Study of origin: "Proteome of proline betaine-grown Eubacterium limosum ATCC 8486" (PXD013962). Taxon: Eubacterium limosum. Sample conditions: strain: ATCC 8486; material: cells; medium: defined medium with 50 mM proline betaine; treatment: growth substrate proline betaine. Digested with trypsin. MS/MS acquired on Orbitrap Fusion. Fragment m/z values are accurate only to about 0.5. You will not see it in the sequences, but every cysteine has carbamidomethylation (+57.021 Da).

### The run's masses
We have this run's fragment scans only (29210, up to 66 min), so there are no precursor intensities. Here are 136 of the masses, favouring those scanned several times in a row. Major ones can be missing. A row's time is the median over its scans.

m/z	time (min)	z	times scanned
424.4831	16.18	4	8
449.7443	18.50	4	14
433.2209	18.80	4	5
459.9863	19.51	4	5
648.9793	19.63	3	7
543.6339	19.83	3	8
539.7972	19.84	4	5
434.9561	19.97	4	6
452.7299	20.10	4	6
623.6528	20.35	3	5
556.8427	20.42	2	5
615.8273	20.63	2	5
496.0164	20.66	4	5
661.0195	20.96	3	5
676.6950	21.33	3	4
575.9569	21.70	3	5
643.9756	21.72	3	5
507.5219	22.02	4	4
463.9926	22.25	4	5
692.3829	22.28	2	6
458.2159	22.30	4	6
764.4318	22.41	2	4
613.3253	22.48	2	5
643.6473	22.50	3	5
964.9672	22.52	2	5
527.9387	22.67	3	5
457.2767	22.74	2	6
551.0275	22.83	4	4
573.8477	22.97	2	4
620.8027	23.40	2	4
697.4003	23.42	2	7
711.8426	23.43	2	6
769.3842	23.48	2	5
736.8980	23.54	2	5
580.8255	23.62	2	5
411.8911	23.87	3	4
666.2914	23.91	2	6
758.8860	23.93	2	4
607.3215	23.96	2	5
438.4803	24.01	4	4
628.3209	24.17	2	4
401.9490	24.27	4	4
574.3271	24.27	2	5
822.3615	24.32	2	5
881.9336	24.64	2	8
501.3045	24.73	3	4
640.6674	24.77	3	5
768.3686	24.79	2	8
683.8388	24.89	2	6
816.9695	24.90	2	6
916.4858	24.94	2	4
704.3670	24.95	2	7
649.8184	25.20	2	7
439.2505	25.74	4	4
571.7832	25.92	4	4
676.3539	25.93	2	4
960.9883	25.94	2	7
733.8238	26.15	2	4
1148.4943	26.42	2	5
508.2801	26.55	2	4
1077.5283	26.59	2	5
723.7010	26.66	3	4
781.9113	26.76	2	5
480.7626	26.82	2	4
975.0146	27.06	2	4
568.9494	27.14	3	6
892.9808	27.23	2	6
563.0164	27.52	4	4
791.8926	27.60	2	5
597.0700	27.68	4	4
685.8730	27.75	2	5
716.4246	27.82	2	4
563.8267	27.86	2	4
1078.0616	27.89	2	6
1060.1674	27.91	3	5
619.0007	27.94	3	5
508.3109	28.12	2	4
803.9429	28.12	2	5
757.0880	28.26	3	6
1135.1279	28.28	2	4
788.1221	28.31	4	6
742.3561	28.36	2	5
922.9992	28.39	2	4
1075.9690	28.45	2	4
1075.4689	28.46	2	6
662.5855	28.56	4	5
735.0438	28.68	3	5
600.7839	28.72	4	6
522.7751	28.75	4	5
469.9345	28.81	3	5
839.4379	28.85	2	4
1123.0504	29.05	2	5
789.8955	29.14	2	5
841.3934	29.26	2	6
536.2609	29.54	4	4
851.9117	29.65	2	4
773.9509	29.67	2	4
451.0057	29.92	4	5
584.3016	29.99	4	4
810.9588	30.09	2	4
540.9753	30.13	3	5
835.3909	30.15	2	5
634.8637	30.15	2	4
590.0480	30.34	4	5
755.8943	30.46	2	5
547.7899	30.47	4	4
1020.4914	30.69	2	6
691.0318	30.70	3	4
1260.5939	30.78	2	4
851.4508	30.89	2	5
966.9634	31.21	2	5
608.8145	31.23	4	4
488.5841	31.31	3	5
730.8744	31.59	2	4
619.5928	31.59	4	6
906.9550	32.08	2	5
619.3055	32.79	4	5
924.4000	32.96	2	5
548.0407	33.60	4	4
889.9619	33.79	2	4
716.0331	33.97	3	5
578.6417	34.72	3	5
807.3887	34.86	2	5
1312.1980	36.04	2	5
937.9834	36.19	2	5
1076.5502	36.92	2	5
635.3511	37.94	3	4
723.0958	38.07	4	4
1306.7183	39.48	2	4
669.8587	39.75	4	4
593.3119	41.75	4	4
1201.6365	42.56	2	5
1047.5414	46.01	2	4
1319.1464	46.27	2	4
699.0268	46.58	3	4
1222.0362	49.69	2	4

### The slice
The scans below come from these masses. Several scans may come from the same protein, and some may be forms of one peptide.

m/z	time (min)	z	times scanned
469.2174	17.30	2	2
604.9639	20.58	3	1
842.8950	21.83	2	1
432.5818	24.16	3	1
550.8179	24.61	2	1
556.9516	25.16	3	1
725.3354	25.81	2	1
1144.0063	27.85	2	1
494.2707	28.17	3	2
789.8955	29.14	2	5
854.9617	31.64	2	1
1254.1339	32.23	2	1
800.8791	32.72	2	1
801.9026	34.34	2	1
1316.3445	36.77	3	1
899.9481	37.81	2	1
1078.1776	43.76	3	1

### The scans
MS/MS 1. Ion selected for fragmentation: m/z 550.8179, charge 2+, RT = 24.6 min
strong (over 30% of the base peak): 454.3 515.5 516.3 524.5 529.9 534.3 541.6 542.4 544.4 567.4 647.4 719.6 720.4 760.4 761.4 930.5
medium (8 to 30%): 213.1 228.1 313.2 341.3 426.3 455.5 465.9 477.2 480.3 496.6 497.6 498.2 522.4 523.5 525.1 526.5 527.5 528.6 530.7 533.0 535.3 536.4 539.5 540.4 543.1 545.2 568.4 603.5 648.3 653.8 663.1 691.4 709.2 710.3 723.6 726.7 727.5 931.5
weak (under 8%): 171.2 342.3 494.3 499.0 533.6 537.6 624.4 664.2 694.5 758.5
Leading candidate: AVGIILGNESK (99%)
Source protein: RNA methyltransferase (PTZ04_08100, A0ABT5UMW6)
Labelled peaks:
| m/z | ion |
|---|---|
| 171.2 | b2 |
| 228.1 | b3 |
| 313.2 | a4 |
| 341.3 | b4 |
| 426.3 | a5 |
| 454.3 | b5 |
| 455.5 | b5 13C |
| 465.9 | y9^2+ |
| 477.2 | y4 |
| 515.5 | y10^2+ |
| 534.3 | y5 |
| 535.3 | y5 13C |
| 539.5 | a6 |
| 541.6 | precursor-H2O^2+ |
| 567.4 | b6 |
| 568.4 | b6 13C |
| 624.4 | b7 |
| 647.4 | y6 |
| 648.3 | y6 13C |
| 760.4 | y7 |
| 761.4 | y7 13C |
| 930.5 | y9 |
| 931.5 | y9 13C |

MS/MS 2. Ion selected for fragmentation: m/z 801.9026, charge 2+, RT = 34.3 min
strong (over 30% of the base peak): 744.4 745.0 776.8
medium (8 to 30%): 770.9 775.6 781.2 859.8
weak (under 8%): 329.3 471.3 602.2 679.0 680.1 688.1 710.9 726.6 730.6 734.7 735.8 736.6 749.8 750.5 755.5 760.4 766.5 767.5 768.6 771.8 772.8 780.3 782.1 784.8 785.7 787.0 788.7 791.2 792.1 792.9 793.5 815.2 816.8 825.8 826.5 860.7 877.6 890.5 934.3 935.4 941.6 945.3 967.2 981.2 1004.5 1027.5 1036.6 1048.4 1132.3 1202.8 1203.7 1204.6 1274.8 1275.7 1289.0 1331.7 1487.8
Leading candidate: MEALMESLVQAAGRP (99%)
Source protein: DUF302 domain-containing protein (B2M23_01960, A0AAC9QRH5)
Labelled peaks:
| m/z | ion |
|---|---|
| 329.3 | y3 |
| 471.3 | y5 |
| 744.4 | b14^2+ |
| 792.9 | precursor-H2O^2+ |
| 1004.5 | b9 |
| 1027.5 | y10 |
| 1203.7 | b11 |
| 1204.6 | b11 13C |
| 1274.8 | b12 |
| 1275.7 | b12 13C |
| 1331.7 | b13 |
| 1487.8 | b14 |

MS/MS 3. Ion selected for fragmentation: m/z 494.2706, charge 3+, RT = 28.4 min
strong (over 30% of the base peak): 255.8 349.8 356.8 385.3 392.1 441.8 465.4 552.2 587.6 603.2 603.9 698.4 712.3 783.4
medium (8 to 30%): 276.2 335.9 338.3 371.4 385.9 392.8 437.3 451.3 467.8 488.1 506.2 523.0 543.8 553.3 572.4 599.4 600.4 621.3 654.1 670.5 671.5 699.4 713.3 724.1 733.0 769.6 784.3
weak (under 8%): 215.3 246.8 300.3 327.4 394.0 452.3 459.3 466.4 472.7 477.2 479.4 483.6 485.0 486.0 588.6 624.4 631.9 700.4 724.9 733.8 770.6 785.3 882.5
Leading candidate: none found

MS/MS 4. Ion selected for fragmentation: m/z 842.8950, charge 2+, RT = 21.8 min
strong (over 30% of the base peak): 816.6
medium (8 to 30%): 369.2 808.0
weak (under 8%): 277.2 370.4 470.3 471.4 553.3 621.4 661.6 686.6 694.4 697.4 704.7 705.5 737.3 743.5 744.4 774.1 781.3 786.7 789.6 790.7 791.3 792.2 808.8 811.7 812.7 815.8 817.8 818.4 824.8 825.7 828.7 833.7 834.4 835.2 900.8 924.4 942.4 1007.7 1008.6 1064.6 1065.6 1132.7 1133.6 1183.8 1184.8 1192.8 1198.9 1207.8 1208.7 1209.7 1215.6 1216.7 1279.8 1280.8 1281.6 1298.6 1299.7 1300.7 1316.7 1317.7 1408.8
Leading candidate: LYESQGYTGSETPPR (99%)
Source protein: serine-type D-Ala-D-Ala carboxypeptidase (B2M23_10220, A0AAC9W3B3)
Labelled peaks:
| m/z | ion |
|---|---|
| 369.2 | y3 |
| 370.4 | y3 13C |
| 470.3 | y4 |
| 471.4 | y4 13C |
| 621.4 | b5 |
| 686.6 | y6 |
| 743.5 | y7 |
| 744.4 | y7 13C |
| 1064.6 | y10 |
| 1215.6 | b11 |
| 1279.8 | y12 |
| 1298.6 | b12-H2O |
| 1316.7 | b12 |
| 1317.7 | b12 13C |

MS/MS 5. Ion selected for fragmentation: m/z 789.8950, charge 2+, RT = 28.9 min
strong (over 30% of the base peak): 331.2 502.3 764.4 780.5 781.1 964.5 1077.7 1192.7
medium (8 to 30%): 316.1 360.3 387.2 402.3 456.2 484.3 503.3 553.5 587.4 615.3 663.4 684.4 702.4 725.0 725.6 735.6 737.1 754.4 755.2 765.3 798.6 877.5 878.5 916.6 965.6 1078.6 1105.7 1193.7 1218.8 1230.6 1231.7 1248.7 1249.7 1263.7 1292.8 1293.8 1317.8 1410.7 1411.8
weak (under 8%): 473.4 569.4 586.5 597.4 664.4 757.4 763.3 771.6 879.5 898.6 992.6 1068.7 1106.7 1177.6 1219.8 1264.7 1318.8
Leading candidate: PAFADISLTCTAPSK (90%)
Labelled peaks:
| m/z | ion |
|---|---|
| 316.1 | b3 |
| 331.2 | y3 |
| 387.2 | b4 |
| 402.3 | y4 |
| 484.3 | b5-H2O |
| 502.3 | b5 |
| 503.3 | y5 |
| 587.4 | a6 |
| 597.4 | b6-H2O |
| 615.3 | b6 |
| 663.4 | y6 |
| 664.4 | y6 13C |
| 684.4 | b7-H2O |
| 702.4 | b7 |
| 764.4 | y7 |
| 765.3 | y7 13C |
| 781.1 | precursor-H2O^2+ |
| 877.5 | y8 |
| 878.5 | y8 13C |
| 898.6 | b9-H2O |
| 916.6 | b9 |
| 964.5 | y9 |
| 965.6 | y9 13C |
| 1077.7 | y10 |
| 1078.6 | y10 13C |
| 1177.6 | b11 |
| 1192.7 | y11 |
| 1193.7 | y11 13C |
| 1230.6 | b12-H2O |
| 1231.7 | b12-H2O 13C |
| 1248.7 | b12 |
| 1249.7 | b12 13C |
| 1263.7 | y12 |
| 1264.7 | y12 13C |
| 1410.7 | y13 |
| 1411.8 | y13 13C |

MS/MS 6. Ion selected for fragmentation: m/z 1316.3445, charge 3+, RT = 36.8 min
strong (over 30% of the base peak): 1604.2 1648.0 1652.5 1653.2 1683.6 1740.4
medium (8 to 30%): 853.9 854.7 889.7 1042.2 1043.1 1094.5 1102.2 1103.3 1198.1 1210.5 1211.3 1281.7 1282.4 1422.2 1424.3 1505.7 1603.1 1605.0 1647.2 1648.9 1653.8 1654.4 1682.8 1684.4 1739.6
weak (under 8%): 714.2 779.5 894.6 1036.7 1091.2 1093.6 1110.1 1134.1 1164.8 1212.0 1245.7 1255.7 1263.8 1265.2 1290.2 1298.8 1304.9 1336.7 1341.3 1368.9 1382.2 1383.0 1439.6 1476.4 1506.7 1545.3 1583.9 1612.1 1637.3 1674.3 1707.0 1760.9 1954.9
Leading candidate: ADGLIIASPTGSTAYSLAAGGPVVAPGTDVMIVN(+0.98)PICPHR (85%)
Source protein: NAD kinase (nadK, A0ABT5ULA1)
Labelled peaks:
| m/z | ion |
|---|---|
| 779.5 | y6 |
| 853.9 | y15^2+ |
| 889.7 | y16^2+ |
| 894.6 | y7 |
| 1094.5 | y21^2+ |
| 1198.1 | b27^2+ |
| 1255.7 | b14 |
| 1265.2 | y25^2+ |
| 1336.7 | y11 |
| 1382.2 | y27^2+ |
| 1476.4 | y29^2+ |
| 1505.7 | b16 |
| 1506.7 | b16 13C |
| 1604.2 | y32^2+ |
| 1647.2 | y33^2+ |
| 1682.8 | y34^2+ |
| 1707.0 | y15 |
| 1739.6 | y35^2+ |

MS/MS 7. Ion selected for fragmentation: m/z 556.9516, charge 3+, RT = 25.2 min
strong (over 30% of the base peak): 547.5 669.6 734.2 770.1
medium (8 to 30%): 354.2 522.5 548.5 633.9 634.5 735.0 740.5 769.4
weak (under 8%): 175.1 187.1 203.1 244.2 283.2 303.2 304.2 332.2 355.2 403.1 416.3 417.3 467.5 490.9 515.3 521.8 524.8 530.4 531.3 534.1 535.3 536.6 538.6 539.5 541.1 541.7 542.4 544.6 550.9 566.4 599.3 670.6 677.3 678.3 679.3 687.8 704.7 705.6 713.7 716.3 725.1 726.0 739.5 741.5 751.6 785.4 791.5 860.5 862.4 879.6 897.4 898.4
Leading candidate: MAEAYGLENHPVIPK (99%)
Source protein: DUF302 domain-containing protein (B2M23_01960, A0AAC9QRH5)
Labelled peaks:
| m/z | ion |
|---|---|
| 203.1 | b2 |
| 244.2 | y2 |
| 332.2 | b3 |
| 403.1 | b4 |
| 467.5 | y8^2+ |
| 633.9 | y11^2+ |
| 669.6 | y12^2+ |
| 734.2 | y13^2+ |
| 769.4 | y14^2+ |

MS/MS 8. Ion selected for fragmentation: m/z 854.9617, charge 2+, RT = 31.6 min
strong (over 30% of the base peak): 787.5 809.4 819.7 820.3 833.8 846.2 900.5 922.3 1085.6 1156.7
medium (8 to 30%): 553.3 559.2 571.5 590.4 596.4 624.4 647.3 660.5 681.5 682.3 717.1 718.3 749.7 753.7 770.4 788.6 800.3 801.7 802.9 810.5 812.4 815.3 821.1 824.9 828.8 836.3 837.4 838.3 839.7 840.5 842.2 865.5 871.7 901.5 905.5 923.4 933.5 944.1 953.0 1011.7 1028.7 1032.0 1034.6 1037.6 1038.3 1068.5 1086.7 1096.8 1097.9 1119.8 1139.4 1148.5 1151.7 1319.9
Leading candidate: LYLYAGQLPVDETVK (99%)
Source protein: DUF302 domain-containing protein (B2M23_01960, A0AAC9QRH5)
Labelled peaks:
| m/z | ion |
|---|---|
| 553.3 | b4 |
| 596.4 | a5 |
| 624.4 | b5 |
| 660.5 | y12^2+ |
| 681.5 | b6 |
| 717.1 | y13^2+ |
| 787.5 | y7 |
| 788.6 | y7 13C |
| 809.4 | b7 |
| 810.5 | b7 13C |
| 846.2 | precursor-H2O^2+ |
| 900.5 | y8 |
| 901.5 | y8 13C |
| 905.5 | b8-NH3 |
| 922.3 | b8 |
| 923.4 | b8 13C |
| 1028.7 | y9 |
| 1085.6 | y10 |
| 1086.7 | y10 13C |
| 1156.7 | y11 |
| 1319.9 | y12 |

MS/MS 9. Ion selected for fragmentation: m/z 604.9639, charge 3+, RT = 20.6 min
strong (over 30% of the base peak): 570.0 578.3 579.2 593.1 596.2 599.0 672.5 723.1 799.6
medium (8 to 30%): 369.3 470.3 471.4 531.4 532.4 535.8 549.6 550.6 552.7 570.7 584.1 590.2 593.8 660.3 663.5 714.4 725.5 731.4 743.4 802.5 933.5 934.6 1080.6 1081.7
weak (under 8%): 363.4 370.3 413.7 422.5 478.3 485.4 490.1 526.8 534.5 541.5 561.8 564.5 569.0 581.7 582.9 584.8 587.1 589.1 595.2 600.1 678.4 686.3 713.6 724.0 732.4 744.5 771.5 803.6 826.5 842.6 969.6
Compared with scan 4, this peptide measures about 128.09 Da heavier. Recurring here: that scan's y3, y4, y6 and y7.
Leading candidate: KLYESQGYTGSETPPR (99%)
Source protein: serine-type D-Ala-D-Ala carboxypeptidase (B2M23_10220, A0AAC9W3B3)
Labelled peaks:
| m/z | ion |
|---|---|
| 369.3 | y3 |
| 370.3 | y3 13C |
| 470.3 | y4 |
| 485.4 | b8^2+ |
| 534.5 | b4 |
| 535.8 | b9^2+ |
| 564.5 | b10^2+ |
| 663.5 | b12-H2O^2+ |
| 672.5 | b12^2+ |
| 686.3 | y6 |
| 723.1 | b13^2+ |
| 725.5 | y7-H2O |
| 731.4 | b6-H2O |
| 743.4 | y7 |
| 744.5 | y7 13C |
| 771.5 | b14^2+ |
| 969.6 | b8 |

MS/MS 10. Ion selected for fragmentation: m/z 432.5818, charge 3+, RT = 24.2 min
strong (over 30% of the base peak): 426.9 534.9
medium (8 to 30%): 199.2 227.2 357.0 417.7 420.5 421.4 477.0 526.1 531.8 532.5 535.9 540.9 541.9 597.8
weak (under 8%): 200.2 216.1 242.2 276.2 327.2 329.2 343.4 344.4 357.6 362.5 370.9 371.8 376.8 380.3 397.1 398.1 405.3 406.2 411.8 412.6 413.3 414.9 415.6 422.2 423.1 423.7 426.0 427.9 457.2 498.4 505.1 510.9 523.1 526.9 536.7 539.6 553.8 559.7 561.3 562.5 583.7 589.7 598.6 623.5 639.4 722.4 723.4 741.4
Leading candidate: TNQIVTILHEK (99%)
Source protein: KOW domain-containing RNA-binding protein (B2M23_06465, A0A0U3E614)
Labelled peaks:
| m/z | ion |
|---|---|
| 199.2 | b2-NH3 |
| 216.1 | b2 |
| 276.2 | y2 |
| 370.9 | y6^2+ |
| 413.3 | y3 |
| 420.5 | y7^2+ |
| 426.9 | precursor-H2O^3+ |
| 457.2 | b4 |
| 477.0 | y8^2+ |
| 510.9 | b9^2+ |
| 526.1 | y4 |
| 526.9 | y4 13C |
| 540.9 | y9^2+ |
| 597.8 | y10^2+ |

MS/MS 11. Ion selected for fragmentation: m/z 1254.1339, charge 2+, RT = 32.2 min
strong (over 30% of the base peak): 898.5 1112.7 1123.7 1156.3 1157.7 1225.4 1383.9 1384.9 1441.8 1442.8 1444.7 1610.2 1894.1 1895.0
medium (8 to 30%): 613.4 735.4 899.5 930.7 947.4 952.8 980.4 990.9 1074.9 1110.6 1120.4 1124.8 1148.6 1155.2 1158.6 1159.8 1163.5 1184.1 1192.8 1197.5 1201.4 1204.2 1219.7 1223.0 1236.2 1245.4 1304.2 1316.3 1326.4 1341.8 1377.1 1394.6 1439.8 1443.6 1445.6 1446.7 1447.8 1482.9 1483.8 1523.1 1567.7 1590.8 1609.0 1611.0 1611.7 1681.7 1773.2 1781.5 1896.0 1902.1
Leading candidate: VVGDIEPDAQVGTLTIYEGTDSVK isolated at M+1 (90%)
Source protein: serine-type D-Ala-D-Ala carboxypeptidase (B2M23_10220, A0AAC9W3B3)
Labelled peaks:
| m/z | ion |
|---|---|
| 613.4 | b6 |
| 735.4 | y7 |
| 898.5 | y8 |
| 899.5 | y8 13C |
| 1112.7 | y10 |
| 1123.7 | b11 |
| 1124.8 | b11 13C |
| 1163.5 | b12-NH3 |
| 1204.2 | y23^2+ |
| 1225.4 | y11 |
| 1383.9 | y13 |
| 1384.9 | y13 13C |
| 1394.6 | b14 |
| 1482.9 | y14 |
| 1483.8 | y14 13C |
| 1590.8 | b16-H2O |
| 1609.0 | b16 |
| 1611.0 | y15 |
| 1681.7 | y16 |
| 1894.1 | y18 |
| 1895.0 | y18 13C |

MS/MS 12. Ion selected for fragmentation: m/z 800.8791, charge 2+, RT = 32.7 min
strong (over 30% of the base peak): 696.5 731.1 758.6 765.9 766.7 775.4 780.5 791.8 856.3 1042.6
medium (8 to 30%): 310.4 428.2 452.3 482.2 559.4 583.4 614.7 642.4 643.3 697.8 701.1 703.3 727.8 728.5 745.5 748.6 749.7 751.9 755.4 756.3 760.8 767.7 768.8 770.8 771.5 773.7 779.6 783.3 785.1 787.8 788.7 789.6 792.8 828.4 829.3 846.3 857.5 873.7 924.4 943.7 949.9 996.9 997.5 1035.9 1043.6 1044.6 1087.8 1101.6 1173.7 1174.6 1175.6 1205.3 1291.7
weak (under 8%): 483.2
Leading candidate: VTNLMWTICGDYK (99%)
Source protein: Cobalamin biosynthesis protein CobT VWA domain-containing protein (B2M23_06230, A0AAC9QT49)
Labelled peaks:
| m/z | ion |
|---|---|
| 310.4 | y2 |
| 428.2 | b4 |
| 482.2 | y4 |
| 483.2 | y4 13C |
| 559.4 | b5 |
| 642.4 | y5 |
| 643.3 | y5 13C |
| 701.1 | y11^2+ |
| 728.5 | b6-NH3 |
| 745.5 | b6 |
| 755.4 | y6 |
| 791.8 | precursor-H2O^2+ |
| 856.3 | y7 |
| 857.5 | y7 13C |
| 1042.6 | y8 |
| 1043.6 | y8 13C |
| 1101.6 | b9-H2O |
| 1173.7 | y9 |
| 1174.6 | y9 13C |
| 1291.7 | b11 |

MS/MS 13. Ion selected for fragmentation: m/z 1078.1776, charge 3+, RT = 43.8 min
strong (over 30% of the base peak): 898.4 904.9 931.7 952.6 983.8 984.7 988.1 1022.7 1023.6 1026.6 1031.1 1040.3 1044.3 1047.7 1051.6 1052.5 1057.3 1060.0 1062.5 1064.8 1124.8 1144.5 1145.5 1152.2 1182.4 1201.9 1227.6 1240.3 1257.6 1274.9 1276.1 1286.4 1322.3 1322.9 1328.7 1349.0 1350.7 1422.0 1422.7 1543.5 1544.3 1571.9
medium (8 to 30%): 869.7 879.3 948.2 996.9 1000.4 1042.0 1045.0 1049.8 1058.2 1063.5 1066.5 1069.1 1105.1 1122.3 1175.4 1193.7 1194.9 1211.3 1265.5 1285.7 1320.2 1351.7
Leading candidate: LGFLTEGEASNYEHLLEALCDGEFFLEK isolated at M+1 (85%)
Source protein: NAD kinase (nadK, A0ABT5ULA1)
Labelled peaks:
| m/z | ion |
|---|---|
| 869.7 | y7 |
| 952.6 | b17^2+ |
| 984.7 | y8 |
| 988.1 | b18^2+ |
| 1057.3 | y17^2+ |
| 1105.1 | y18-H2O^2+ |
| 1124.8 | b20^2+ |
| 1144.5 | y9 |
| 1145.5 | y9 13C |
| 1182.4 | b21^2+ |
| 1257.6 | y10 |
| 1265.5 | b12-NH3 |
| 1286.4 | y22^2+ |
| 1328.7 | y11 |
| 1349.0 | b24^2+ |
| 1350.7 | y23^2+ |
| 1543.5 | b27^2+ |

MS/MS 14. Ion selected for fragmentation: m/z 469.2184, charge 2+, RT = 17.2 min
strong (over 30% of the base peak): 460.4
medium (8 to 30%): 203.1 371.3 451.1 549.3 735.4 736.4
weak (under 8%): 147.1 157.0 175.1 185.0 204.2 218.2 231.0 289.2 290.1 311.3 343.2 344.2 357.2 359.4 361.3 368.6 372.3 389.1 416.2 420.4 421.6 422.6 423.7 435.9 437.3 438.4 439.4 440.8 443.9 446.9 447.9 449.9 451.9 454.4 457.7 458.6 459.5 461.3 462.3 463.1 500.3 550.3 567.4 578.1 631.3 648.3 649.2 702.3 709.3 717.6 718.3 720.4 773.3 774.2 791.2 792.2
Leading candidate: SDSVEMAAK (99%)
Source protein: NAD kinase (nadK, A0ABT5ULA1)
Labelled peaks:
| m/z | ion |
|---|---|
| 203.1 | b2 |
| 289.2 | y3 |
| 290.1 | b3 |
| 371.3 | b4-H2O |
| 372.3 | b4-H2O 13C |
| 389.1 | b4 |
| 460.4 | precursor-H2O^2+ |
| 549.3 | y5 |
| 550.3 | y5 13C |
| 648.3 | y6 |
| 649.2 | b6 |
| 735.4 | y7 |
| 736.4 | y7 13C |

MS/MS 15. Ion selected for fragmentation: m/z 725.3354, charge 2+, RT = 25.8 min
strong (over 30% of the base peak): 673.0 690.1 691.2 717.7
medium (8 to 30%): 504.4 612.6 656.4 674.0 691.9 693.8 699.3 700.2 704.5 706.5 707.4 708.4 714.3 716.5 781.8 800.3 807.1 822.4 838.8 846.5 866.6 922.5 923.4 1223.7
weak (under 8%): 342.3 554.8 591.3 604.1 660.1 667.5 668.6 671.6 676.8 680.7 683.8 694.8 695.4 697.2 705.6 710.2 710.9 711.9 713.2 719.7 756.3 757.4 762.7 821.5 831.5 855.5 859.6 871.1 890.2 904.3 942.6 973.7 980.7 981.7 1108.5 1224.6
Leading candidate: LLDWTDDSGHYK (90%)
Source protein: serine-type D-Ala-D-Ala carboxypeptidase (B2M23_10220, A0AAC9W3B3)
Labelled peaks:
| m/z | ion |
|---|---|
| 342.3 | b3 |
| 504.4 | y4 |
| 591.3 | y5 |
| 612.6 | y10^2+ |
| 706.5 | y6 |
| 716.5 | precursor-H2O^2+ |
| 821.5 | y7 |
| 831.5 | a7 |
| 859.6 | b7 |
| 922.5 | y8 |
| 1108.5 | y9 |
| 1223.7 | y10 |
| 1224.6 | y10 13C |

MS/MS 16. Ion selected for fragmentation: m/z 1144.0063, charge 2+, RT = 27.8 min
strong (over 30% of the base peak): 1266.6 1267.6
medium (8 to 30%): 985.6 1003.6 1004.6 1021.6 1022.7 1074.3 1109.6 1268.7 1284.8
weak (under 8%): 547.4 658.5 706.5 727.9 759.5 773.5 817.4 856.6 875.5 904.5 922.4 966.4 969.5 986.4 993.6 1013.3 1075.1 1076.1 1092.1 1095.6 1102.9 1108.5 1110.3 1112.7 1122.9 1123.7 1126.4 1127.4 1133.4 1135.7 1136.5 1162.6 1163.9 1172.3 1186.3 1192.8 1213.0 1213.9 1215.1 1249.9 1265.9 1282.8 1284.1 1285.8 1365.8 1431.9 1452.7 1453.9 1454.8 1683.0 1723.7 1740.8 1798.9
Leading candidate: YVQVDTESVPEADCFPSSEK (90%)
Source protein: Peptidase T (pepT, A0AAC9QTU1)
Labelled peaks:
| m/z | ion |
|---|---|
| 547.4 | y5 |
| 706.5 | b6 |
| 817.4 | b7-H2O |
| 904.5 | b8-H2O |
| 922.4 | b8 |
| 969.5 | y8 |
| 993.6 | a9 |
| 1003.6 | b9-H2O |
| 1021.6 | b9 |
| 1022.7 | b9 13C |
| 1266.6 | y11 |
| 1267.6 | y11 13C |
| 1365.8 | y12 |
| 1452.7 | y13 |
| 1453.9 | y13 13C |
| 1723.7 | b15-NH3 |
| 1740.8 | b15 |

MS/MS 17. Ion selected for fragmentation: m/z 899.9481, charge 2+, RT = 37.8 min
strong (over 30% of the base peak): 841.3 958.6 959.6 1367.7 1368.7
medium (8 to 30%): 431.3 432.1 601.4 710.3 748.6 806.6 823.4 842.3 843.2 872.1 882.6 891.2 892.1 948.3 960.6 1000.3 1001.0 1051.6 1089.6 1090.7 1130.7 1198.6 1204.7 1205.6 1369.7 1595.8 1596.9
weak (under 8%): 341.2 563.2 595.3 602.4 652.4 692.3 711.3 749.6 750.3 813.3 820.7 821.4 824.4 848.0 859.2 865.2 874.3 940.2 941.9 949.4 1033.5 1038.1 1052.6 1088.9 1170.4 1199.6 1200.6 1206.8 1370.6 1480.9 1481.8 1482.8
Leading candidate: ASCIYDMPLFGINLGK (99%)
Source protein: NAD kinase (nadK, A0ABT5ULA1)
Labelled peaks:
| m/z | ion |
|---|---|
| 431.3 | y4 |
| 595.3 | b5 |
| 601.4 | y6 |
| 602.4 | y6 13C |
| 692.3 | b6-H2O |
| 710.3 | b6 |
| 711.3 | b6 13C |
| 748.6 | y7 |
| 749.6 | y7 13C |
| 813.3 | a7 |
| 823.4 | b7-H2O |
| 841.3 | b7 |
| 842.3 | b7 13C |
| 891.2 | precursor-H2O^2+ |
| 958.6 | y9 |
| 959.6 | y9 13C |
| 1033.5 | b9-H2O |
| 1051.6 | b9 |
| 1052.6 | b9 13C |
| 1089.6 | y10 |
| 1090.7 | y10 13C |
| 1198.6 | b10 |
| 1199.6 | b10 13C |
| 1204.7 | y11 |
| 1205.6 | y11 13C |
| 1367.7 | y12 |
| 1368.7 | b12 |
| 1369.7 | b12 13C |
| 1480.9 | y13 |
| 1481.8 | y13 13C |
| 1482.8 | b13 |
| 1595.8 | b14 |
| 1596.9 | b14 13C |

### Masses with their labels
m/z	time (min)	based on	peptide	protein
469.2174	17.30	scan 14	SDSVEMAAK	nadK
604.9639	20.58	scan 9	KLYESQGYTGSETPPR	serine-type D-Ala-D-Ala carboxypeptidase (A0AAC9W3B3)
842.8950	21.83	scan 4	LYESQGYTGSETPPR	serine-type D-Ala-D-Ala carboxypeptidase (A0AAC9W3B3)
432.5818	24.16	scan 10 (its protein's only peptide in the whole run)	TNQIVTILHEK	KOW domain-containing RNA-binding protein (A0A0U3E614) (rests on one peptide)
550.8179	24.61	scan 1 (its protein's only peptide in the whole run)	AVGIILGNESK	RNA methyltransferase (A0ABT5UMW6) (rests on one peptide)
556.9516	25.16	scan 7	MAEAYGLENHPVIPK	DUF302 domain-containing protein (A0AAC9QRH5)
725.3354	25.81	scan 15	LLDWTDDSGHYK	serine-type D-Ala-D-Ala carboxypeptidase (A0AAC9W3B3)
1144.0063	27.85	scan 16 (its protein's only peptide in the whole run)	YVQVDTESVPEADCFPSSEK	pepT (rests on one peptide)
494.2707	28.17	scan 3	not assigned	-
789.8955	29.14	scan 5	PAFADISLTCTAPSK	-
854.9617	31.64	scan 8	LYLYAGQLPVDETVK	DUF302 domain-containing protein (A0AAC9QRH5)
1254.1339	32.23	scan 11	VVGDIEPDAQVGTLTIYEGTDSVK isolated at M+1	serine-type D-Ala-D-Ala carboxypeptidase (A0AAC9W3B3)
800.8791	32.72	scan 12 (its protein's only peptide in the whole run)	VTNLMWTICGDYK	Cobalamin biosynthesis protein CobT VWA domain-containing protein (A0AAC9QT49) (rests on one peptide)
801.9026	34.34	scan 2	MEALMESLVQAAGRP	DUF302 domain-containing protein (A0AAC9QRH5)
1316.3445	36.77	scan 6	ADGLIIASPTGSTAYSLAAGGPVVAPGTDVMIVN(+0.98)PICPHR	nadK
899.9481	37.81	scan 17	ASCIYDMPLFGINLGK	nadK
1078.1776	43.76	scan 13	LGFLTEGEASNYEHLLEALCDGEFFLEK isolated at M+1	nadK

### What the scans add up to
- Scans 2, 7 and 8: 3 peptides of DUF302 domain-containing protein (B2M23_01960, A0AAC9QRH5). These scans cover residues 11-25 and 107-136 of its 136 residues.
- Scans 4, 9, 11 and 15: 4 peptides of serine-type D-Ala-D-Ala carboxypeptidase (B2M23_10220, A0AAC9W3B3). These scans cover residues 307-318, 373-396 and 458-473 of its 543 residues.
- Scans 6, 13, 14 and 17: 4 peptides of NAD kinase (nadK, A0ABT5ULA1). These scans cover residues 28-36, 93-136 and 189-228 of its 312 residues.